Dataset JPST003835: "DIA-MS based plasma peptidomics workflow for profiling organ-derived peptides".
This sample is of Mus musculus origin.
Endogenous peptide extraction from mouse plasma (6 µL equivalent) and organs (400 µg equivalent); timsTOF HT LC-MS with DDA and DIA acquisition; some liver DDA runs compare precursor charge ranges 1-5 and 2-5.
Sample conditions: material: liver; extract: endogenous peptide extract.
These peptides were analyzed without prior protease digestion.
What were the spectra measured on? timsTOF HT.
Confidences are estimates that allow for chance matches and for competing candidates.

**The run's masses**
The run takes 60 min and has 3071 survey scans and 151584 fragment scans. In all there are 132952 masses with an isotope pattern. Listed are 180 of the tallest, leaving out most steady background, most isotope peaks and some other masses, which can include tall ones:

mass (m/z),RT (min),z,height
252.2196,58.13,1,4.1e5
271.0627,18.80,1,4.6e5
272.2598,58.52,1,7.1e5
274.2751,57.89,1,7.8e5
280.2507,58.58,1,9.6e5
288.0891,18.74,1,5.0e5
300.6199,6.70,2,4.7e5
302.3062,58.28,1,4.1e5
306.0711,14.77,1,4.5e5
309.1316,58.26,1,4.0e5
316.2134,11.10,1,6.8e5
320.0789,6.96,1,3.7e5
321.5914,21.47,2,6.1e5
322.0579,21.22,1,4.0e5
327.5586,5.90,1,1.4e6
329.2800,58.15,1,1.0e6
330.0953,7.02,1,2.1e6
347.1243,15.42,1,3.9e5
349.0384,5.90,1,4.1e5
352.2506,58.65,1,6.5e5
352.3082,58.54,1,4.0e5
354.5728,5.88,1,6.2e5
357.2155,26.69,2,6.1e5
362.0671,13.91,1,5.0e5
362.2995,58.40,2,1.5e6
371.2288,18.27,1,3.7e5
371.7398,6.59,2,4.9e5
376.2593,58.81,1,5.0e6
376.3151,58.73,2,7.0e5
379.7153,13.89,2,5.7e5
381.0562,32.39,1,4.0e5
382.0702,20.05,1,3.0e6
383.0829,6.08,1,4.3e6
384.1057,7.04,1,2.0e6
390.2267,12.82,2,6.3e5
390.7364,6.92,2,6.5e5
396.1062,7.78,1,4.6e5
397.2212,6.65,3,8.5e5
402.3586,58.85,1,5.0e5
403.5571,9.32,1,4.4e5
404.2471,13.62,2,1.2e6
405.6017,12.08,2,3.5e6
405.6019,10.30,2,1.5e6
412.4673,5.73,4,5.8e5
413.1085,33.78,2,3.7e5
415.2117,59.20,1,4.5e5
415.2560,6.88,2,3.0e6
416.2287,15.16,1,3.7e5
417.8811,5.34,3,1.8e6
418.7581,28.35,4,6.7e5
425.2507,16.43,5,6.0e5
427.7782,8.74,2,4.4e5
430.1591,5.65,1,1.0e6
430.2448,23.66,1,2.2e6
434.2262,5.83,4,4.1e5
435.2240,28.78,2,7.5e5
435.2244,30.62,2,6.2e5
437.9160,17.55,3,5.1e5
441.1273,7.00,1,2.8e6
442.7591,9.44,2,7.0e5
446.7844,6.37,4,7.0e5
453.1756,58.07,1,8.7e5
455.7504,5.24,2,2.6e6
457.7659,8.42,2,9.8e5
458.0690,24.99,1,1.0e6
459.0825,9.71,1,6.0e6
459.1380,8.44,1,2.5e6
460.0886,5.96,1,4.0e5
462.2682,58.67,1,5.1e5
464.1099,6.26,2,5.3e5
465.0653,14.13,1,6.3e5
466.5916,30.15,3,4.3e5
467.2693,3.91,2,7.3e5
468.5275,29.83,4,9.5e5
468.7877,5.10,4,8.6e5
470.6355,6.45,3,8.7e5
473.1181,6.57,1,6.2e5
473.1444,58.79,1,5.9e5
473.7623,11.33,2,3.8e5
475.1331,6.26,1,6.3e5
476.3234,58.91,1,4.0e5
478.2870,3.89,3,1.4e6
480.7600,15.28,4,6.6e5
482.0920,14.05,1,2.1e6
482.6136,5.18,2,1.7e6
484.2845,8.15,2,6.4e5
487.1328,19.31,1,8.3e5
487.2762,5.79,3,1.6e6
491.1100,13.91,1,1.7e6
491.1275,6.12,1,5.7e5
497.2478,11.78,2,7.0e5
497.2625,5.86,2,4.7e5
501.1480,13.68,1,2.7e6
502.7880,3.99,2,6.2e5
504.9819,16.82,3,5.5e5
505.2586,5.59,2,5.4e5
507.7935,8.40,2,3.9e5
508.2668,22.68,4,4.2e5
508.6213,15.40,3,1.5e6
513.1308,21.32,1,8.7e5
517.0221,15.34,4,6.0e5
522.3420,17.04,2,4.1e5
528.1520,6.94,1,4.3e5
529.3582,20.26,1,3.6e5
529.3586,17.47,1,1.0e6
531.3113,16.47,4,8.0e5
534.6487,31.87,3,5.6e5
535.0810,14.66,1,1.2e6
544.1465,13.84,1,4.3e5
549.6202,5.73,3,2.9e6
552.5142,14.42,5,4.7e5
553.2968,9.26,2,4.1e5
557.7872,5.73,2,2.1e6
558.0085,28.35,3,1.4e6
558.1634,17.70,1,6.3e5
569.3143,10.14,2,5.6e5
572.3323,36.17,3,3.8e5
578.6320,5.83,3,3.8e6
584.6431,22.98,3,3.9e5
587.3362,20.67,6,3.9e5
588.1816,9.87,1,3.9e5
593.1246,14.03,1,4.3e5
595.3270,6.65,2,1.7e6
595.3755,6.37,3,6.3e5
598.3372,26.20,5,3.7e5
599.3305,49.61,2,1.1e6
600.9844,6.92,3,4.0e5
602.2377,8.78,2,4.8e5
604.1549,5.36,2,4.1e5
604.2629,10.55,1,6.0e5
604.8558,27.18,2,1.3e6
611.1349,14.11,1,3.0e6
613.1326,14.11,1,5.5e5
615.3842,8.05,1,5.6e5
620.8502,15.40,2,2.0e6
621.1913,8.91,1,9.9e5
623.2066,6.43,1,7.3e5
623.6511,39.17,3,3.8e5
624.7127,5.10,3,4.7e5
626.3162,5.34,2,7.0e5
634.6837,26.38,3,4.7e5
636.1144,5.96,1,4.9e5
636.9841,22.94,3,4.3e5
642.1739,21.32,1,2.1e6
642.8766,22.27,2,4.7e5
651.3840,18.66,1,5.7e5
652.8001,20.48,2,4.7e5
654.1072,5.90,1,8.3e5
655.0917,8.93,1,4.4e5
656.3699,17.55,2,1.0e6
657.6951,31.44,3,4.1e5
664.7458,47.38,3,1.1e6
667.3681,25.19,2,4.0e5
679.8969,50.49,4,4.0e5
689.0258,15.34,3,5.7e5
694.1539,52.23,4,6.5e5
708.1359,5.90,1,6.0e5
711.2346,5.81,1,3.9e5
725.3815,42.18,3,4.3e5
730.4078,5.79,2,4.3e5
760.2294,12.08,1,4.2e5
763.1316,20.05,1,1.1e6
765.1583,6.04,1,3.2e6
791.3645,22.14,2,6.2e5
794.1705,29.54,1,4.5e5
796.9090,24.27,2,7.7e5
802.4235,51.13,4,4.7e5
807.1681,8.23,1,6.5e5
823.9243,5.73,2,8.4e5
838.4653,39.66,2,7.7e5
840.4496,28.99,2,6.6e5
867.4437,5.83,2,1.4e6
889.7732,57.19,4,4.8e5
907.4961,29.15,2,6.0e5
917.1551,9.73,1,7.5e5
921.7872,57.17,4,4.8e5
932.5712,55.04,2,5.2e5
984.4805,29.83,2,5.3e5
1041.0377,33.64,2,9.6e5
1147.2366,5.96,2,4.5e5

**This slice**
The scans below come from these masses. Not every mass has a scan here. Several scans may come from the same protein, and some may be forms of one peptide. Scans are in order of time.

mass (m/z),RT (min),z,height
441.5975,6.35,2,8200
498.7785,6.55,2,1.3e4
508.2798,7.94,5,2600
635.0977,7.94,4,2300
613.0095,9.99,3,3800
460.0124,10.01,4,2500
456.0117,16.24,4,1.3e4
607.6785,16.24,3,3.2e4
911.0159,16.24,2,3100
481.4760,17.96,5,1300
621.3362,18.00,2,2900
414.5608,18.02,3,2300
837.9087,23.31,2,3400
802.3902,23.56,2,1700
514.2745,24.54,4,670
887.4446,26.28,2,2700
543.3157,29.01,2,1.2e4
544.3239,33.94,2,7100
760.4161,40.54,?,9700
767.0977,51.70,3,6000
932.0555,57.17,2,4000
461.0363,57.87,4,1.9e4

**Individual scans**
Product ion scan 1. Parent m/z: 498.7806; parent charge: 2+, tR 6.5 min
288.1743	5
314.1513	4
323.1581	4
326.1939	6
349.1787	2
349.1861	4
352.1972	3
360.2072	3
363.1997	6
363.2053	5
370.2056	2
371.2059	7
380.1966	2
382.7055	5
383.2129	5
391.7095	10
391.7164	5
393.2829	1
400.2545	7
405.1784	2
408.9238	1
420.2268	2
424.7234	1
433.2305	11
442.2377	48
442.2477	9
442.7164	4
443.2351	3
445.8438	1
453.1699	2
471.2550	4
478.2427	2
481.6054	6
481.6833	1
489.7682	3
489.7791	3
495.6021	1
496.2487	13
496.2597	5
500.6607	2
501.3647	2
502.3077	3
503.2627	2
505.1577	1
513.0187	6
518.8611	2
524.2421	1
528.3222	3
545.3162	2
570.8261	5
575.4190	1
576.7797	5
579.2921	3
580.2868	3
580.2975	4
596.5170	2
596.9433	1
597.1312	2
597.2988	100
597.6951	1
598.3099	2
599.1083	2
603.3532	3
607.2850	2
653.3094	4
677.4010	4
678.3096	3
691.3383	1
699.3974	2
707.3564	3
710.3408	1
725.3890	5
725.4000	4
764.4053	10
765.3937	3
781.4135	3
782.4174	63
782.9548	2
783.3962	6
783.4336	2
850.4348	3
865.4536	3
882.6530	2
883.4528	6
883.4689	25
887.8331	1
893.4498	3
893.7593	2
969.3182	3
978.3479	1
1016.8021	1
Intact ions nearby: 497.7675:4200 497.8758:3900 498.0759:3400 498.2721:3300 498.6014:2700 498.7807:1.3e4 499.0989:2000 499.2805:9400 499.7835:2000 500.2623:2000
Proposed sequence: ITGKTFSSR [0.99]
Source protein: Actin-related protein 2/3 complex subunit 2 (Arpc2, Q9CVB6)
Ion assignments:
y3+	349.1861
y4+	496.2487
y5+	597.2988
y6+	725.3890
y6++	363.1997
y7+	782.4174
y7++	391.7095
y8+	883.4689
y8++	442.2377
b4+	400.2545
y4-H2O+	478.2427
y5-H2O+	579.2921
y7-H2O+	764.4053
y7-NH3+	765.3937
y7-H2O++	382.7055
y8-H2O+	865.4536
y8-H2O++	433.2305
prec-H2O++	489.7682

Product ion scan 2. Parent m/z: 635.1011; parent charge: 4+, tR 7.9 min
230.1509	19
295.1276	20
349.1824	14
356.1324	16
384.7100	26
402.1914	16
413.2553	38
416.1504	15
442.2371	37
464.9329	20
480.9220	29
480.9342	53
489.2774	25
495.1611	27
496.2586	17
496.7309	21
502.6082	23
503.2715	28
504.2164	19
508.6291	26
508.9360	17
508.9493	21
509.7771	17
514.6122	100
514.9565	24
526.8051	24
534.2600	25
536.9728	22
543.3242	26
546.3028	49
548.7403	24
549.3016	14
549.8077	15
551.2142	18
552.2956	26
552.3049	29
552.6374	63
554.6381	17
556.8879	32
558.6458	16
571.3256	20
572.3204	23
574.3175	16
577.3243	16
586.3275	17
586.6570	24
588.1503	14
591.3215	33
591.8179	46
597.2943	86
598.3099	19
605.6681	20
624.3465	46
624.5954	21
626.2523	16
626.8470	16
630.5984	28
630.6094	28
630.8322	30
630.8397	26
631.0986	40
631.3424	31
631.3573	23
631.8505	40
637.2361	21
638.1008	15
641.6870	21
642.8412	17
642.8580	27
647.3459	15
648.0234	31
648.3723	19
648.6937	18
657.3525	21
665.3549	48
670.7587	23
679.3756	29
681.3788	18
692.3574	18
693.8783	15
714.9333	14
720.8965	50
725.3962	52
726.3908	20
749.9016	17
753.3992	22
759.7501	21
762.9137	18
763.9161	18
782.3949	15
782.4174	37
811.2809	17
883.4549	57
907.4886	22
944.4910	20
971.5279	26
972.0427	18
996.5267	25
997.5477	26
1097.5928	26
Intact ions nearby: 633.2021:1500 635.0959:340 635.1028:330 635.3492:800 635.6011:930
Compared with scan 1, the neutral mass is about 1540.83 Da heavier. The peaks in common include scan 1's y3+, y4+, y5+, y6+, y7+, y8+ and y8++.
Proposed sequence: RARPDAEKKEMKTITGKTFSSR [0.99]
Source protein: Actin-related protein 2/3 complex subunit 2 (Arpc2, Q9CVB6)
Ion assignments:
y3+	349.1824
y4+	496.2586
y5+	597.2943
y6+	725.3962
y7+	782.4174
y8+	883.4549
y8++	442.2371
y10+	1097.5928
y10++	549.3016
y16+++	624.3465
y17++	971.5279
y17+++	648.0234
b9++	526.8051
b10++	591.3215
b12++	720.8965
b12+++	480.9342
b13+++	514.6122
b14+++	552.3049
b18+++	681.3788
b8-NH3+	907.4886
b13-NH3++	762.9137
prec-H2O++++	630.5984
prec-NH3++++	630.8397
y10++ iso1	549.8077
b10++ iso1	591.8179

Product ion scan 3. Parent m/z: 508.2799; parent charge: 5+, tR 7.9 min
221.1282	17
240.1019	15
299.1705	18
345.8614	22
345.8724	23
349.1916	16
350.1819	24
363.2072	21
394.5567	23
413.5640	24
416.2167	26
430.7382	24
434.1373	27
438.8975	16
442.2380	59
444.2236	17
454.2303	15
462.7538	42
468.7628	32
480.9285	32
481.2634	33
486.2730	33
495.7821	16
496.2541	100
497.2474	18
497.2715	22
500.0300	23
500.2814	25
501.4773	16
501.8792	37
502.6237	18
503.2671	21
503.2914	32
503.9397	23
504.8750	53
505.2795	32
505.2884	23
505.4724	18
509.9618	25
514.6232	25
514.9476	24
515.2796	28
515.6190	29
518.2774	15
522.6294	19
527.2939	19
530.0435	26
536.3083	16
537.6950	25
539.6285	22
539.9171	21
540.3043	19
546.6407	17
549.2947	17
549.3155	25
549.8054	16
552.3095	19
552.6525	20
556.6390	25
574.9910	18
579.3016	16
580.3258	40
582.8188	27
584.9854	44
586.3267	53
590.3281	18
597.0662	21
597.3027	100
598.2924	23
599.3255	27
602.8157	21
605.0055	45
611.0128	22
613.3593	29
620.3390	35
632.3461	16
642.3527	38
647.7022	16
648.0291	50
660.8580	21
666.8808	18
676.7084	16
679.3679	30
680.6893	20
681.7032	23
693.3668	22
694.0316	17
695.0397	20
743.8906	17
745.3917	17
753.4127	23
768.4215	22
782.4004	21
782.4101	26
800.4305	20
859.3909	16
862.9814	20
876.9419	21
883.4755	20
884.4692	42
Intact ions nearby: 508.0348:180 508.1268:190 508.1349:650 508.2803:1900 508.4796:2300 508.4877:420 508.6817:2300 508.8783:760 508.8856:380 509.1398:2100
Same neutral mass as scan 2, at another charge and at about the same time. Shared peaks include scan 2's y3+, y4+, y5+, y7+, y8+, y8++, y10++ and y17+++.
Proposed sequence: RARPDAEKKEMKTITGKTFSSR [0.90]
Source protein: Actin-related protein 2/3 complex subunit 2 (Arpc2, Q9CVB6)
Ion assignments:
y3+	349.1916
y4+	496.2541
y5+	597.3027
y6++	363.2072
y7+	782.4101
y8+	883.4755
y8++	442.2380
y10++	549.2947
y11++	613.3593
y17+++	648.0291
b8++	462.7538
b10+++	394.5567
b12+++	480.9285
b13+++	514.6232
b14+++	552.3095
b16+++	605.0055
b17+++	647.7022
y10-H2O++	540.3043
y15-NH3++	862.9814
b5-NH3+	579.3016
b10-NH3++	582.8188
prec-NH3^5	504.8750
b12+++ iso1	481.2634

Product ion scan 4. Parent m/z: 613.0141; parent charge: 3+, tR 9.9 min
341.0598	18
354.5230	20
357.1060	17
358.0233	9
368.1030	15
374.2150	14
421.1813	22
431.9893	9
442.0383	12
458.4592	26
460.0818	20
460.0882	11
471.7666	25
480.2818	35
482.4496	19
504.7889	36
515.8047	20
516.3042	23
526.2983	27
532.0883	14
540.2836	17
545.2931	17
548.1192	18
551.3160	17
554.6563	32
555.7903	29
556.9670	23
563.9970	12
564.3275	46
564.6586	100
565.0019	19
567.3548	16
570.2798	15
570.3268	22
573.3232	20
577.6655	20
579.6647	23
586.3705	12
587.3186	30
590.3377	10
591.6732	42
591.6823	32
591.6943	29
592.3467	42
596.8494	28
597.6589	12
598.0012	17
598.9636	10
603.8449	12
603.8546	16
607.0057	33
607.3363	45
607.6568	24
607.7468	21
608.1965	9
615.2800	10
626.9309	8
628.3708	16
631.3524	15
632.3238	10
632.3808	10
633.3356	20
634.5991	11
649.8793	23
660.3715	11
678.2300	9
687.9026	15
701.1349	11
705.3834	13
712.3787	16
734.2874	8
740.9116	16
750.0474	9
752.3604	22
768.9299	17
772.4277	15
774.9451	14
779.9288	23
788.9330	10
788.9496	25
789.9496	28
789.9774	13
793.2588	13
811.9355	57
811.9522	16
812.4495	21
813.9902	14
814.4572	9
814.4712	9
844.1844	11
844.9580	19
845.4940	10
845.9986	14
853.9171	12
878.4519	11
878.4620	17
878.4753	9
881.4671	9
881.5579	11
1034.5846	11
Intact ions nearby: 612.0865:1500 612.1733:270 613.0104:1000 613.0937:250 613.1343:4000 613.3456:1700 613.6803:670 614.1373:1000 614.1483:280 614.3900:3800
Proposed sequence: TLSKSDAKKAASKM[Oxidation]LLE [0.90]
Source protein: Chitinase domain-containing protein 1 (Chid1, Q922Q9)
Ion assignments:
y8+	878.4620
y15++	811.9355
b6+	632.3238
b9++	480.2818
b10++	515.8047
b11++	551.3160
b15++	788.9330
b16++	845.4940
y5-H2O+	631.3524
y8-CH4SO+	814.4712
b9-NH3++	471.7666
b13-H2O++	649.8793
b15-H2O++	779.9288
prec-CH4SO+++	591.6732
prec-H2O+++	607.0057
prec-NH3+++	607.3363
b10++ iso1	516.3042
b16++ iso1	845.9986

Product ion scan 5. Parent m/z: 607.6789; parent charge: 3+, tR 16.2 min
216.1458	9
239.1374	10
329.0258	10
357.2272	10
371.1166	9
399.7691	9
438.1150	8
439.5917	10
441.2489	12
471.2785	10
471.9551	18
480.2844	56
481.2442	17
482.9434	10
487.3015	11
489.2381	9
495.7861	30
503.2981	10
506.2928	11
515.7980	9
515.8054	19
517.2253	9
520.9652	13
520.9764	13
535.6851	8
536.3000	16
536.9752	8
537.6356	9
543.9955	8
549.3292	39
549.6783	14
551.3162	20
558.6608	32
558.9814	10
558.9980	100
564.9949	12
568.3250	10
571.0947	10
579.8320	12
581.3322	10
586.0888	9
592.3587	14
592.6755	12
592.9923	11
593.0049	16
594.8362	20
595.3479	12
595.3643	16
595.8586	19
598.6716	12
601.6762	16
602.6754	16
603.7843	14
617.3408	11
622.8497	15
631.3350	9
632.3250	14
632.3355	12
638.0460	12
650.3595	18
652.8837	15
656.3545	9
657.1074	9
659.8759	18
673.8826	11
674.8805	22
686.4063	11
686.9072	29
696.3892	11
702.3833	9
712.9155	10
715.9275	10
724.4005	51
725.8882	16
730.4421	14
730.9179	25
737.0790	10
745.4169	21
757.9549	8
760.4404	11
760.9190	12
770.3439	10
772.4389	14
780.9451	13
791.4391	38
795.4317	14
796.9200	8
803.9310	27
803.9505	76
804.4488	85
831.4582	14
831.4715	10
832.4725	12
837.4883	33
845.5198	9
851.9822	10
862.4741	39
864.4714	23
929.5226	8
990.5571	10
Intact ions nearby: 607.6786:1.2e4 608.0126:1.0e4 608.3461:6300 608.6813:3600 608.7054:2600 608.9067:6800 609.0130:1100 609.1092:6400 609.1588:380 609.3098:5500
Compared with scan 4, the neutral mass is about 16.01 Da lighter. The peaks in common include that scan's b6+, b9++, b10++ and b11++. Shifted by that mass, divided by the ion's charge: scan 4's b15++ to 780.9451, b16++ to 837.4883, y8+ to 862.4741, y15++ to 803.9505.
Proposed sequence: TLSKSDAKKAASKMLLE [0.99]
Source protein: Chitinase domain-containing protein 1 (Chid1, Q922Q9)
Ion assignments:
y7+	791.4391
y8+	862.4741
y9+	990.5571
y9++	495.7861
y11++	595.3479
y13++	696.3892
y14++	760.4404
y15++	803.9505
y15+++	536.3000
b6+	632.3250
b8+	831.4582
b9++	480.2844
b10++	515.7980
b11++	551.3162
b12++	594.8362
b14++	724.4005
b15++	780.9451
b16++	837.4883
y6-H2O+	702.3833
y15-NH3++	795.4317
y16-NH3++	851.9822
b9-H2O++	471.2785
b13-NH3++	650.3595
b15-NH3++	772.4389
prec-H2O+++	601.6762
y15++ iso1	804.4488

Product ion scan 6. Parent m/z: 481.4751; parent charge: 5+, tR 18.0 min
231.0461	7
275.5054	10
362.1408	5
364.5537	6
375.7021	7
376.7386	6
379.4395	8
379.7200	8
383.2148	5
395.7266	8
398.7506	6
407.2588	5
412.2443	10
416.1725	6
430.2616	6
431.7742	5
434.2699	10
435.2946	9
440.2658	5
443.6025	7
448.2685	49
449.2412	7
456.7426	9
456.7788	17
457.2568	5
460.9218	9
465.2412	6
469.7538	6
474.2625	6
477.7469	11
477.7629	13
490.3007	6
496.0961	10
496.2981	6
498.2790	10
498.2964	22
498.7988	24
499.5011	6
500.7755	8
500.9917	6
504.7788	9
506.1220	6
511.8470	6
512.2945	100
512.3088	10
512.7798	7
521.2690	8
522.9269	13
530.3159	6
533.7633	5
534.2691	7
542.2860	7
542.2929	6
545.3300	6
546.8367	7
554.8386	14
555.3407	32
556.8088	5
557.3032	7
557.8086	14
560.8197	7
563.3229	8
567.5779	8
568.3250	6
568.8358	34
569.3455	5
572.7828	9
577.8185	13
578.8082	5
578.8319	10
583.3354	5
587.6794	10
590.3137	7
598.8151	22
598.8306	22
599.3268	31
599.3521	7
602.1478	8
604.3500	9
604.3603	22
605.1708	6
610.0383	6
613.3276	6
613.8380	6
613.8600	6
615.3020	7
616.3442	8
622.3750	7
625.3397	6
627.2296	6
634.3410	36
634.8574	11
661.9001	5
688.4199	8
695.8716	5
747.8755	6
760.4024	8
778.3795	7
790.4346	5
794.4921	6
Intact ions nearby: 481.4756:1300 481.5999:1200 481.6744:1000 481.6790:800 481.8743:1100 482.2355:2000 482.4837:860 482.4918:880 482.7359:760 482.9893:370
Proposed sequence: RALGVRGGGAQLALEMAAGRRRH [0.90]
Source protein: PDZ domain-containing protein MAGIX (Magix, Q4KL35)
Ion assignments:
y7++	412.2443
y8++	477.7629
y9++	542.2860
y10++	598.8306
y11++	634.3410
y12+++	460.9218
y14++	790.4346
b10++	448.2685
b11++	512.2945
b12++	568.8358
b13++	604.3500
y9-NH3++	533.7633
y10-NH3++	590.3137
y11-H2O++	625.3397
y9-NH3++ iso1	534.2691
y10++ iso1	599.3268

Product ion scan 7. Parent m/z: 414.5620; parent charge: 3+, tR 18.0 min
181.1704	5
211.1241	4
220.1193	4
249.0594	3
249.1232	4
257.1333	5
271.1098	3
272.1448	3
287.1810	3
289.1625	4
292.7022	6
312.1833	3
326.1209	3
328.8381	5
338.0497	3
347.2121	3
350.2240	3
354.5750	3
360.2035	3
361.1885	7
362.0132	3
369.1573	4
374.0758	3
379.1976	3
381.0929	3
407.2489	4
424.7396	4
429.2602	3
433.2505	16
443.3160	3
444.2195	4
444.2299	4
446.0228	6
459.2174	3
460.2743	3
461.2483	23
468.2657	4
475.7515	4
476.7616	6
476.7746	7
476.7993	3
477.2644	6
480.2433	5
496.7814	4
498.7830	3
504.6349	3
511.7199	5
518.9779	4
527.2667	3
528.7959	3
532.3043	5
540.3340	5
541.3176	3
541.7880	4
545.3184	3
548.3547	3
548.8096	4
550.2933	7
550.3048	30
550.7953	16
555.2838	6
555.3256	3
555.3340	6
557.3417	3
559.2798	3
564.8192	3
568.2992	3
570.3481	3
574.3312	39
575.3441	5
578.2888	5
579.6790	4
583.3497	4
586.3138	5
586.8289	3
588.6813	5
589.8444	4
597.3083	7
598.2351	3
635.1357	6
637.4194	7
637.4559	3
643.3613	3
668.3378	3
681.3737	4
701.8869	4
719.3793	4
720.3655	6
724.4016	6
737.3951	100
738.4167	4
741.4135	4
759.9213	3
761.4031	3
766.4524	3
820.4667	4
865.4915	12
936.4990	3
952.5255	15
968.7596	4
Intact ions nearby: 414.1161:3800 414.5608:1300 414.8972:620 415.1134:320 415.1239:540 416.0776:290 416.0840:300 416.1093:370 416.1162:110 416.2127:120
Proposed sequence: AAFSKYLTARN [0.99]
Source protein: ATP-binding cassette sub-family D member 3 (Abcd3, P55096)
Ion assignments:
y2+	289.1625
y3+	360.2035
y4+	461.2483
y5+	574.3312
y6+	737.3951
y7+	865.4915
y7++	433.2505
y8+	952.5255
y8++	476.7616
y9++	550.2933
b6+	668.3378
b9++	477.2644
y4-NH3+	444.2195
y6-H2O+	719.3793
y6-NH3+	720.3655
y7-NH3++	424.7396
y9-NH3++	541.7880
b3-H2O+	272.1448
b9-NH3+	936.4990
SKY-H2O internal	361.1885
SKY internal	379.1976

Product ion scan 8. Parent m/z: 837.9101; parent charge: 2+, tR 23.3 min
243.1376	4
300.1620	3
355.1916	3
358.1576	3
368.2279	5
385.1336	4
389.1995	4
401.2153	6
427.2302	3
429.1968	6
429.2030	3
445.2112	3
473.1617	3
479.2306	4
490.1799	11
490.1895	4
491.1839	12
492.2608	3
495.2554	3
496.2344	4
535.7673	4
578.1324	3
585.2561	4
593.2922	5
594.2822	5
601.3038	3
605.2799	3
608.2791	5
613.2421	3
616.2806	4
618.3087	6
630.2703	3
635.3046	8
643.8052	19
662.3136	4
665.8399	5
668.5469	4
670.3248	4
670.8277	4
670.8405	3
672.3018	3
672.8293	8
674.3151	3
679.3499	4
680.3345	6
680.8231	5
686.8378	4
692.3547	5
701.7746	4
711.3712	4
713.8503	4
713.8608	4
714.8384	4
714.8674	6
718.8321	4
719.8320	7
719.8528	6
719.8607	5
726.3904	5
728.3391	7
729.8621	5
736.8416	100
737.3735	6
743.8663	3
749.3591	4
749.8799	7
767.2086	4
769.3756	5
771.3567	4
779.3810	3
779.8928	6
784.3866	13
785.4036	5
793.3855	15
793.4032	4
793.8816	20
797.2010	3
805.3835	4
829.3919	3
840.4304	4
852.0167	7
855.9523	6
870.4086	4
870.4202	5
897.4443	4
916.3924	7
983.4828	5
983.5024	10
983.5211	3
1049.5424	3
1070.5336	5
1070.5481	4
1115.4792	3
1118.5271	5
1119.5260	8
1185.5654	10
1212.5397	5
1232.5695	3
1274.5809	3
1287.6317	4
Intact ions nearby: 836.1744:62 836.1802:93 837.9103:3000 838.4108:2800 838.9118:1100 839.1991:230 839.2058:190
Proposed sequence: LEDAKPESISDTADLA [0.99]
Source protein: Lon protease homolog 2, peroxisomal (Lonp2, Q9DBN5)
Ion assignments:
y4+	389.1995
y6+	605.2799
y8+	805.3835
y11+	1118.5271
b2+	243.1376
b3+	358.1576
b4+	429.1968
b8+	870.4202
b9+	983.5024
b9++	492.2608
b10+	1070.5336
b10++	535.7673
b11+	1185.5654
b11++	593.2922
b12++	643.8052
b14++	736.8416
b15++	793.3855
b12-NH3++	635.3046
b13-H2O++	670.3248
b13-NH3++	670.8277
b14-NH3++	728.3391
b15-H2O++	784.3866
prec-NH3++	829.3919
b15++ iso1	793.8816

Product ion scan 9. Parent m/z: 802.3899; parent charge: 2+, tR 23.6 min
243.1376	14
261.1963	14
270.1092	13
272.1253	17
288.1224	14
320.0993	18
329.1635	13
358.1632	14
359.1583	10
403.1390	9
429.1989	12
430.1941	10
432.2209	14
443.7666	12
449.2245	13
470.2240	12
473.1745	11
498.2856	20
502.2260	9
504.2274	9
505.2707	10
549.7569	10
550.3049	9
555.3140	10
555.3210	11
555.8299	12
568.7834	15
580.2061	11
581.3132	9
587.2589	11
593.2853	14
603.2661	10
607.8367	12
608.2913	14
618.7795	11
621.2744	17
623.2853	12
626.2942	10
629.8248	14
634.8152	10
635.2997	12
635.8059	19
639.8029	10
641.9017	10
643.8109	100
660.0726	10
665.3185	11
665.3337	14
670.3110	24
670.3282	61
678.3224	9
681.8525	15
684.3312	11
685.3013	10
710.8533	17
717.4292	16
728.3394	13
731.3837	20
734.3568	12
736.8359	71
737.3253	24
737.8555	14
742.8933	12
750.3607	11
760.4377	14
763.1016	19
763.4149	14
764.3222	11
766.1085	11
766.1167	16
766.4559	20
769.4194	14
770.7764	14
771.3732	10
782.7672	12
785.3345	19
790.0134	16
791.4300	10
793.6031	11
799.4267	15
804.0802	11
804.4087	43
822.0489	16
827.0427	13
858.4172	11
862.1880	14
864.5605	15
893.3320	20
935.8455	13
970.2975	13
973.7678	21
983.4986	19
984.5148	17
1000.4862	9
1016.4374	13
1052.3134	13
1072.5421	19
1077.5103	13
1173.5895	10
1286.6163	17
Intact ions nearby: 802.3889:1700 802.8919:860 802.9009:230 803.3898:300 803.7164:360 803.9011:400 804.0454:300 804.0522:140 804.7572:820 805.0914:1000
Against scan 8, this peptide measures about 71.04 Da lighter. The peaks in common include that scan's b2+, b3+, b4+, b9+, b11++, b12++ and b14++. Shifted by that mass: that scan's y8+ to 734.3568 (y7+ here).
Proposed sequence: LEDAKPESISDTADL [0.99]
Source protein: Lon protease homolog 2, peroxisomal (Lonp2, Q9DBN5)
Ion assignments:
y6+	621.2744
y7+	734.3568
b2+	243.1376
b3+	358.1632
b4+	429.1989
b9+	983.4986
b11++	593.2853
b12+	1286.6163
b12++	643.8109
b14++	736.8359
y6-H2O+	603.2661
y14-NH3++	737.3253
b12-H2O++	634.8152
b12-NH3++	635.2997
b13-H2O++	670.3282
b14-NH3++	728.3394
DTA-H2O internal	270.1092
DTA internal	288.1224

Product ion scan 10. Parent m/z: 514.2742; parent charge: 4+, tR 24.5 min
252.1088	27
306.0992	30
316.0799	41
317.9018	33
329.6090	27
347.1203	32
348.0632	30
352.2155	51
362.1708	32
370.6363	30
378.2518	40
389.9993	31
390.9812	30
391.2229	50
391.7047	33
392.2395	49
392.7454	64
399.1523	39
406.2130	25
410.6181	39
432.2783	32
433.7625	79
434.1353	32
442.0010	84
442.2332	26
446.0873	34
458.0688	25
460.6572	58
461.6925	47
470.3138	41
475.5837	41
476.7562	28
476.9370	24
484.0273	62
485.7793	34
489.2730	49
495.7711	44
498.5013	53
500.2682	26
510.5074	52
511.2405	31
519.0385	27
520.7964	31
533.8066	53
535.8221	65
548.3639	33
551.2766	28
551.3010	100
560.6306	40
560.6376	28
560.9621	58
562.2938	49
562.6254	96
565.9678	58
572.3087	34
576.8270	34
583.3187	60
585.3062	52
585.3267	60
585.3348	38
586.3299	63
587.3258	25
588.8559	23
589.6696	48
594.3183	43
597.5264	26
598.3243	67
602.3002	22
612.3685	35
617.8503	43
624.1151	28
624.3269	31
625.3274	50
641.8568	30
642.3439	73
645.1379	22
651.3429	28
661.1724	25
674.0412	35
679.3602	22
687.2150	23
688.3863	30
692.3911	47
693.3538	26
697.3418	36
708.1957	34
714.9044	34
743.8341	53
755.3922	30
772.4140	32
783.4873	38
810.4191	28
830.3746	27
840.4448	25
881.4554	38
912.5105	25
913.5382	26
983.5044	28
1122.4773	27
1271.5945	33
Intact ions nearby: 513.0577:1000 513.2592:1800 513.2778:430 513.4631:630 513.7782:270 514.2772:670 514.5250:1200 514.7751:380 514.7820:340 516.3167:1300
Proposed sequence: GRKKEALEWAMKNHLWG [0.90]
Source protein: Protein transport protein Sec16B (Sec16b, Q91XT4)
Ion assignments:
y10+	1271.5945
b4+	470.3138
b7+	783.4873
b7++	392.2395
b8+	912.5105
b10++	585.3267
b12++	714.9044
b12+++	476.9370
b14++	840.4448
b14+++	560.6306
b15+++	598.3243
b11-NH3++	642.3439
b14+++ iso1	560.9621

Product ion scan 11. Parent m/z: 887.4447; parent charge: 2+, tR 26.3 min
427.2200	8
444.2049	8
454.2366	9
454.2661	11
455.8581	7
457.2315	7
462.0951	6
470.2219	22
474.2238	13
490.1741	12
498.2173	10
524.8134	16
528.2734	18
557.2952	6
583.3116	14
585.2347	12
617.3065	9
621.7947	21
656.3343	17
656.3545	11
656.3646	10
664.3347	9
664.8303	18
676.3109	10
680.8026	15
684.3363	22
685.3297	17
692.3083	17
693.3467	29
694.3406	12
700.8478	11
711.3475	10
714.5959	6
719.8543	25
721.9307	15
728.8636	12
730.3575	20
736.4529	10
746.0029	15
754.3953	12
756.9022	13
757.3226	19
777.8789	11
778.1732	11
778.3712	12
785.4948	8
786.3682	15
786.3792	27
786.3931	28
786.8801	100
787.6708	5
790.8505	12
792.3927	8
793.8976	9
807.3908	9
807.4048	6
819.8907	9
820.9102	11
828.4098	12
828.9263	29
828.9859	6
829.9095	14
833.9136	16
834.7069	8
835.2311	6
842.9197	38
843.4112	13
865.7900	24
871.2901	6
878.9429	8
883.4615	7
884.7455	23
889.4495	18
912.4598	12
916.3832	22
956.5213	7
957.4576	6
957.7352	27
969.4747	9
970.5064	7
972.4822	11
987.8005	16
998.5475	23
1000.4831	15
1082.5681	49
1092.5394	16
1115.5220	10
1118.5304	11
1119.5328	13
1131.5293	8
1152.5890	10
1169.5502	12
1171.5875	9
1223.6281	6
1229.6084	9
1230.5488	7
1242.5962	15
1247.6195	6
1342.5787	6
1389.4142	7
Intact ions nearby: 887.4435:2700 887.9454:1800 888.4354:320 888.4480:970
Against scan 8, the neutral mass is about 99.07 Da heavier. Recurring here: that scan's y11+. Moved by the same mass, divided by the ion's charge: scan 8's b3+ to 457.2315 (b4+ here), b4+ to 528.2734 (b5+ here), b9+ to 1082.5681 (b10+ here), b12++ to 693.3467 (b13++ here), b14++ to 786.3792 (b15++ here).
Proposed sequence: VLEDAKPESISDTADLA [0.99]
Source protein: Lon protease homolog 2, peroxisomal (Lonp2, Q9DBN5)
Ion assignments:
y7+	692.3083
y11+	1118.5304
b4+	457.2315
b5+	528.2734
b6+	656.3646
b10+	1082.5681
b13++	693.3467
b14++	728.8636
b15++	786.3792
b16++	842.9197
y12-NH3+	1229.6084
b11-NH3+	1152.5890
b13-H2O++	684.3363
b14-H2O++	719.8543
b16-H2O++	833.9136
prec-NH3++	878.9429
PESI internal	427.2200
y11+ iso1	1119.5328

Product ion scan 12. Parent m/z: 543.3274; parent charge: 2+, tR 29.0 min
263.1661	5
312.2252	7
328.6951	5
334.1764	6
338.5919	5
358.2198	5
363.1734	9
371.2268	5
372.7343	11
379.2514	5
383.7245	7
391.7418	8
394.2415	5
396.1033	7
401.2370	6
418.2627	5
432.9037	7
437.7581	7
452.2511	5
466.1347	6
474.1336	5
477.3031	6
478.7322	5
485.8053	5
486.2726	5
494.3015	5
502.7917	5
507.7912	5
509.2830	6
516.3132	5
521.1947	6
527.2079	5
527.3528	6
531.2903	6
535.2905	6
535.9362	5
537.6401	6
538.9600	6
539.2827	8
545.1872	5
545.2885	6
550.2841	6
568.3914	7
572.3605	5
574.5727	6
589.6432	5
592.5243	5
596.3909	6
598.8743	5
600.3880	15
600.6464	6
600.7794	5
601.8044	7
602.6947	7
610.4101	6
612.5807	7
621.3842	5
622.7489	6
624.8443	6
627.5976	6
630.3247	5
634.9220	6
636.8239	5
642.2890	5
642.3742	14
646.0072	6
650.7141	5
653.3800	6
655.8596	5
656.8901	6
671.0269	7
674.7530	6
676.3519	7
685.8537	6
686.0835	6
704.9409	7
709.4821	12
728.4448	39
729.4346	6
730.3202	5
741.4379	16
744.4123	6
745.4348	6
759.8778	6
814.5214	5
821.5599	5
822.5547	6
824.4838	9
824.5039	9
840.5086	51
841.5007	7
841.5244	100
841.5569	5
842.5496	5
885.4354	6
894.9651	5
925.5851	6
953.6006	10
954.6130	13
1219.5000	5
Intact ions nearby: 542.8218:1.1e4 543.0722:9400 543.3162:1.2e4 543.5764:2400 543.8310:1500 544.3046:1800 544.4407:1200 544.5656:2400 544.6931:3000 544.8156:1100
Proposed sequence: MIIQRVVLN [0.99]
Source protein: Prostaglandin reductase 2 (Ptgr2, Q8VDQ1)
Ion assignments:
y5+	600.3880
y6+	728.4448
y7+	841.5244
y8+	954.6130
b3+	358.2198
b4+	486.2726
b5+	642.3742
b6+	741.4379
b6++	371.2268
b7+	840.5086
b8+	953.6006
b8++	477.3031
y7-NH3+	824.5039

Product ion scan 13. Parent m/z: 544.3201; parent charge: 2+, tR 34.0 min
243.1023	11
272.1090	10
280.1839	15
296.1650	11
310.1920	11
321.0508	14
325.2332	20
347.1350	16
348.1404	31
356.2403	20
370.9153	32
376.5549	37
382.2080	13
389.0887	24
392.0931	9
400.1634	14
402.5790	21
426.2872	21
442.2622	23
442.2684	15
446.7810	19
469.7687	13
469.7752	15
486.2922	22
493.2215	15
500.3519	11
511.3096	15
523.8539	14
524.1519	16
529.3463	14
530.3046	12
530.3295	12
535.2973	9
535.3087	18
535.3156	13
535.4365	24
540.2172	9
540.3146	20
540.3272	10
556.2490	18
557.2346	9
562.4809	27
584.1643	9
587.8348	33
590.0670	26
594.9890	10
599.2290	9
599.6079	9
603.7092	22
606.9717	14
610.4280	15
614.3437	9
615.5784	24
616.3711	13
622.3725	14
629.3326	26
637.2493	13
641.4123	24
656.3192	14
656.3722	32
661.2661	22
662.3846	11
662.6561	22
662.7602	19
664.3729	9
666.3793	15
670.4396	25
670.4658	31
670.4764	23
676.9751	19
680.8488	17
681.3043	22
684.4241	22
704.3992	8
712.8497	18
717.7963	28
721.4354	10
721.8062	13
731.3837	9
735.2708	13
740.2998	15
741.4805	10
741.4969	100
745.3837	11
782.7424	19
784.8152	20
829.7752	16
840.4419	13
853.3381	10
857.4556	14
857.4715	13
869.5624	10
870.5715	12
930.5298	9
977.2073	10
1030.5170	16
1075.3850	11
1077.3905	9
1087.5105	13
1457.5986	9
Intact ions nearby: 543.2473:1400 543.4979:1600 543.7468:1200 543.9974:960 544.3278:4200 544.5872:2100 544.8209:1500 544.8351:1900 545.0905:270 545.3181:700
Proposed sequence: MSQALGRIVL [0.90]
Source protein: ATP-binding cassette sub-family D member 3 (Abcd3, P55096)
Ion assignments:
y4+	500.3519
y6+	670.4658
y7+	741.4969
y8+	869.5624
b3+	347.1350
b8+	857.4715
b4-H2O+	400.1634
b8-NH3+	840.4419
b9-H2O++	469.7687
prec-H2O++	535.3156

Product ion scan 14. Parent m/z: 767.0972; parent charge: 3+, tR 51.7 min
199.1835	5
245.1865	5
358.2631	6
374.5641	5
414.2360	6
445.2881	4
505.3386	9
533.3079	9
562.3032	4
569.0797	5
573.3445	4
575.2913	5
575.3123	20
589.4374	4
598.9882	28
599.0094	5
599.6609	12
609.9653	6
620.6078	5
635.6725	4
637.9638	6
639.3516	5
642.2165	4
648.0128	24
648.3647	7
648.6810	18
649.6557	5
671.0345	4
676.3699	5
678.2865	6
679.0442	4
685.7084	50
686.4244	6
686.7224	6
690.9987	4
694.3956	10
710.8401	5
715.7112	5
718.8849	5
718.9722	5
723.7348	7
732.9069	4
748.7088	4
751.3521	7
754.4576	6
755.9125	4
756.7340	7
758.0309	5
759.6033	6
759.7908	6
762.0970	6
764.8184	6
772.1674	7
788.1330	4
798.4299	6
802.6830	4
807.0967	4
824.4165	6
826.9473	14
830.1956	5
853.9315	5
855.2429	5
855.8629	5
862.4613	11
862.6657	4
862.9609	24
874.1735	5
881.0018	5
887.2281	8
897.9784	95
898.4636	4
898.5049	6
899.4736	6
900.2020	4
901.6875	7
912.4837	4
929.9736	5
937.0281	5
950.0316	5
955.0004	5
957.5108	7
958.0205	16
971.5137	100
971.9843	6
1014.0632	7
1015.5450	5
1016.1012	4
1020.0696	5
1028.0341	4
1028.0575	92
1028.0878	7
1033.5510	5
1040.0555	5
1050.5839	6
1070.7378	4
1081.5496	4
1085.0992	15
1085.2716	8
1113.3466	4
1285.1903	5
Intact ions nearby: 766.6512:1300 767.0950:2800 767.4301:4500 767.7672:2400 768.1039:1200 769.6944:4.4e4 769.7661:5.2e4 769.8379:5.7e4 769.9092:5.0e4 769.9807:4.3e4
Proposed sequence: AAFSKYLTARNTSLAGAAFLLL [0.90]
Source protein: ATP-binding cassette sub-family D member 3 (Abcd3, P55096)
Ion assignments:
y2+	245.1865
y4+	505.3386
b15++	798.4299
b16++	826.9473
b17++	862.4613
b18++	897.9784
b19++	971.5137
b20++	1028.0575

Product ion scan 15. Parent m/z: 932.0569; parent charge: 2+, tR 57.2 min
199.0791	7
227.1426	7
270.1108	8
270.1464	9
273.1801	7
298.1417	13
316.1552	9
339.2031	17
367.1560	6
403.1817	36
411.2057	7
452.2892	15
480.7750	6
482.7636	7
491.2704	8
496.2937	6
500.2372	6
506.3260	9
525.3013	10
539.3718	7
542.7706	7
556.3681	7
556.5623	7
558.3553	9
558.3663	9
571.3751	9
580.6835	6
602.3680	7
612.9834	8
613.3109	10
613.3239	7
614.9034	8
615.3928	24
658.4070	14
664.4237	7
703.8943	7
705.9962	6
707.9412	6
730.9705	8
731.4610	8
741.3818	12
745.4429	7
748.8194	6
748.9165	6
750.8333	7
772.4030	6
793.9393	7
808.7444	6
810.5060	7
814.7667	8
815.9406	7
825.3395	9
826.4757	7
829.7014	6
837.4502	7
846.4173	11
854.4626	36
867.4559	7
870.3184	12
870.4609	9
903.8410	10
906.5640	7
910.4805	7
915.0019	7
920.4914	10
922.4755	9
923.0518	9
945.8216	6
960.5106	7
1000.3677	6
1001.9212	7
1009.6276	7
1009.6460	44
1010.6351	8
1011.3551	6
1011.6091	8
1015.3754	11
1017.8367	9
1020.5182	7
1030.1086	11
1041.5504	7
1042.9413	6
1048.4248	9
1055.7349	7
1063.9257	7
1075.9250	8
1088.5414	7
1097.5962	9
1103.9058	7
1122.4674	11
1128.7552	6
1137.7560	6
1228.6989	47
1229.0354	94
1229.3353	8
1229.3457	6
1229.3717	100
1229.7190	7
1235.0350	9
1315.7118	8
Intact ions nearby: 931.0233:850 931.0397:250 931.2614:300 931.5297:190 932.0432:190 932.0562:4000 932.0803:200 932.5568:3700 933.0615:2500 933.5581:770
Proposed sequence: [Acetyl]-SSVSPIQIPSRLPLLLT [0.90]
Source protein: Lon protease homolog 2, peroxisomal (Lonp2, Q9DBN5)
Ion assignments:
y5+	556.3681
y9+	1009.6460
y13++	730.9705
b3+	316.1552
b4+	403.1817
b5+	500.2372
b6+	613.3239
b7+	741.3818
b8+	854.4626
b3-H2O+	298.1417
b8-NH3+	837.4502
b10-H2O+	1020.5182
a8+	826.4757
prec-H2O++	923.0518

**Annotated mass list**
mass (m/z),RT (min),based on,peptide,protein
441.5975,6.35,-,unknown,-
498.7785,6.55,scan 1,ITGKTFSSR,Arpc2
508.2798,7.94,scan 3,RARPDAEKKEMKTITGKTFSSR,Arpc2
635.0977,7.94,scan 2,RARPDAEKKEMKTITGKTFSSR,Arpc2
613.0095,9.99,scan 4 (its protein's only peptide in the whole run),TLSKSDAKKAASKM[Oxidation]LLE,Chid1 (rests on one peptide)
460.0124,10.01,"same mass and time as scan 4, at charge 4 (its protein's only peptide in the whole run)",TLSKSDAKKAASKM[Oxidation]LLE,Chid1 (rests on one peptide)
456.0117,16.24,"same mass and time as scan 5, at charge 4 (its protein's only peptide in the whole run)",TLSKSDAKKAASKMLLE,Chid1 (rests on one peptide)
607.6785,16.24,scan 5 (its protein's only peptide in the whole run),TLSKSDAKKAASKMLLE,Chid1 (rests on one peptide)
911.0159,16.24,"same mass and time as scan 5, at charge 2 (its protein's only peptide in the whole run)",TLSKSDAKKAASKMLLE,Chid1 (rests on one peptide)
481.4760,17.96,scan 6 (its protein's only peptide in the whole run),RALGVRGGGAQLALEMAAGRRRH,Magix (rests on one peptide)
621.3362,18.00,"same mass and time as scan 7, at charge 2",AAFSKYLTARN,Abcd3
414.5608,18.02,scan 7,AAFSKYLTARN,Abcd3
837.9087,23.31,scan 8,LEDAKPESISDTADLA,Lonp2
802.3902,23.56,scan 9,LEDAKPESISDTADL,Lonp2
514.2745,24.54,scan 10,GRKKEALEWAMKNHLWG,Sec16b
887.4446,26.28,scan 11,VLEDAKPESISDTADLA,Lonp2
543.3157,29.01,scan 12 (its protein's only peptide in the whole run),MIIQRVVLN,Ptgr2 (rests on one peptide)
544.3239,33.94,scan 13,MSQALGRIVL,Abcd3
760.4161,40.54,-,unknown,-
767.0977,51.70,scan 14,AAFSKYLTARNTSLAGAAFLLL,Abcd3
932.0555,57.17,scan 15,[Acetyl]-SSVSPIQIPSRLPLLLT,Lonp2
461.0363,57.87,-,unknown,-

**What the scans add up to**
- Scans 1, 2 and 3: 2 peptides of Actin-related protein 2/3 complex subunit 2 (Arpc2, Q9CVB6). These scans cover residues 279-300 of its 300 residues.
- Scans 7, 13 and 14: 3 peptides of ATP-binding cassette sub-family D member 3 (Abcd3, P55096). These scans cover residues 2-23 and 367-376 of its 659 residues.
- Scans 8, 9, 11 and 15: 4 peptides of Lon protease homolog 2, peroxisomal (Lonp2, Q9DBN5). These scans cover residues 2-18 and 604-620 of its 852 residues.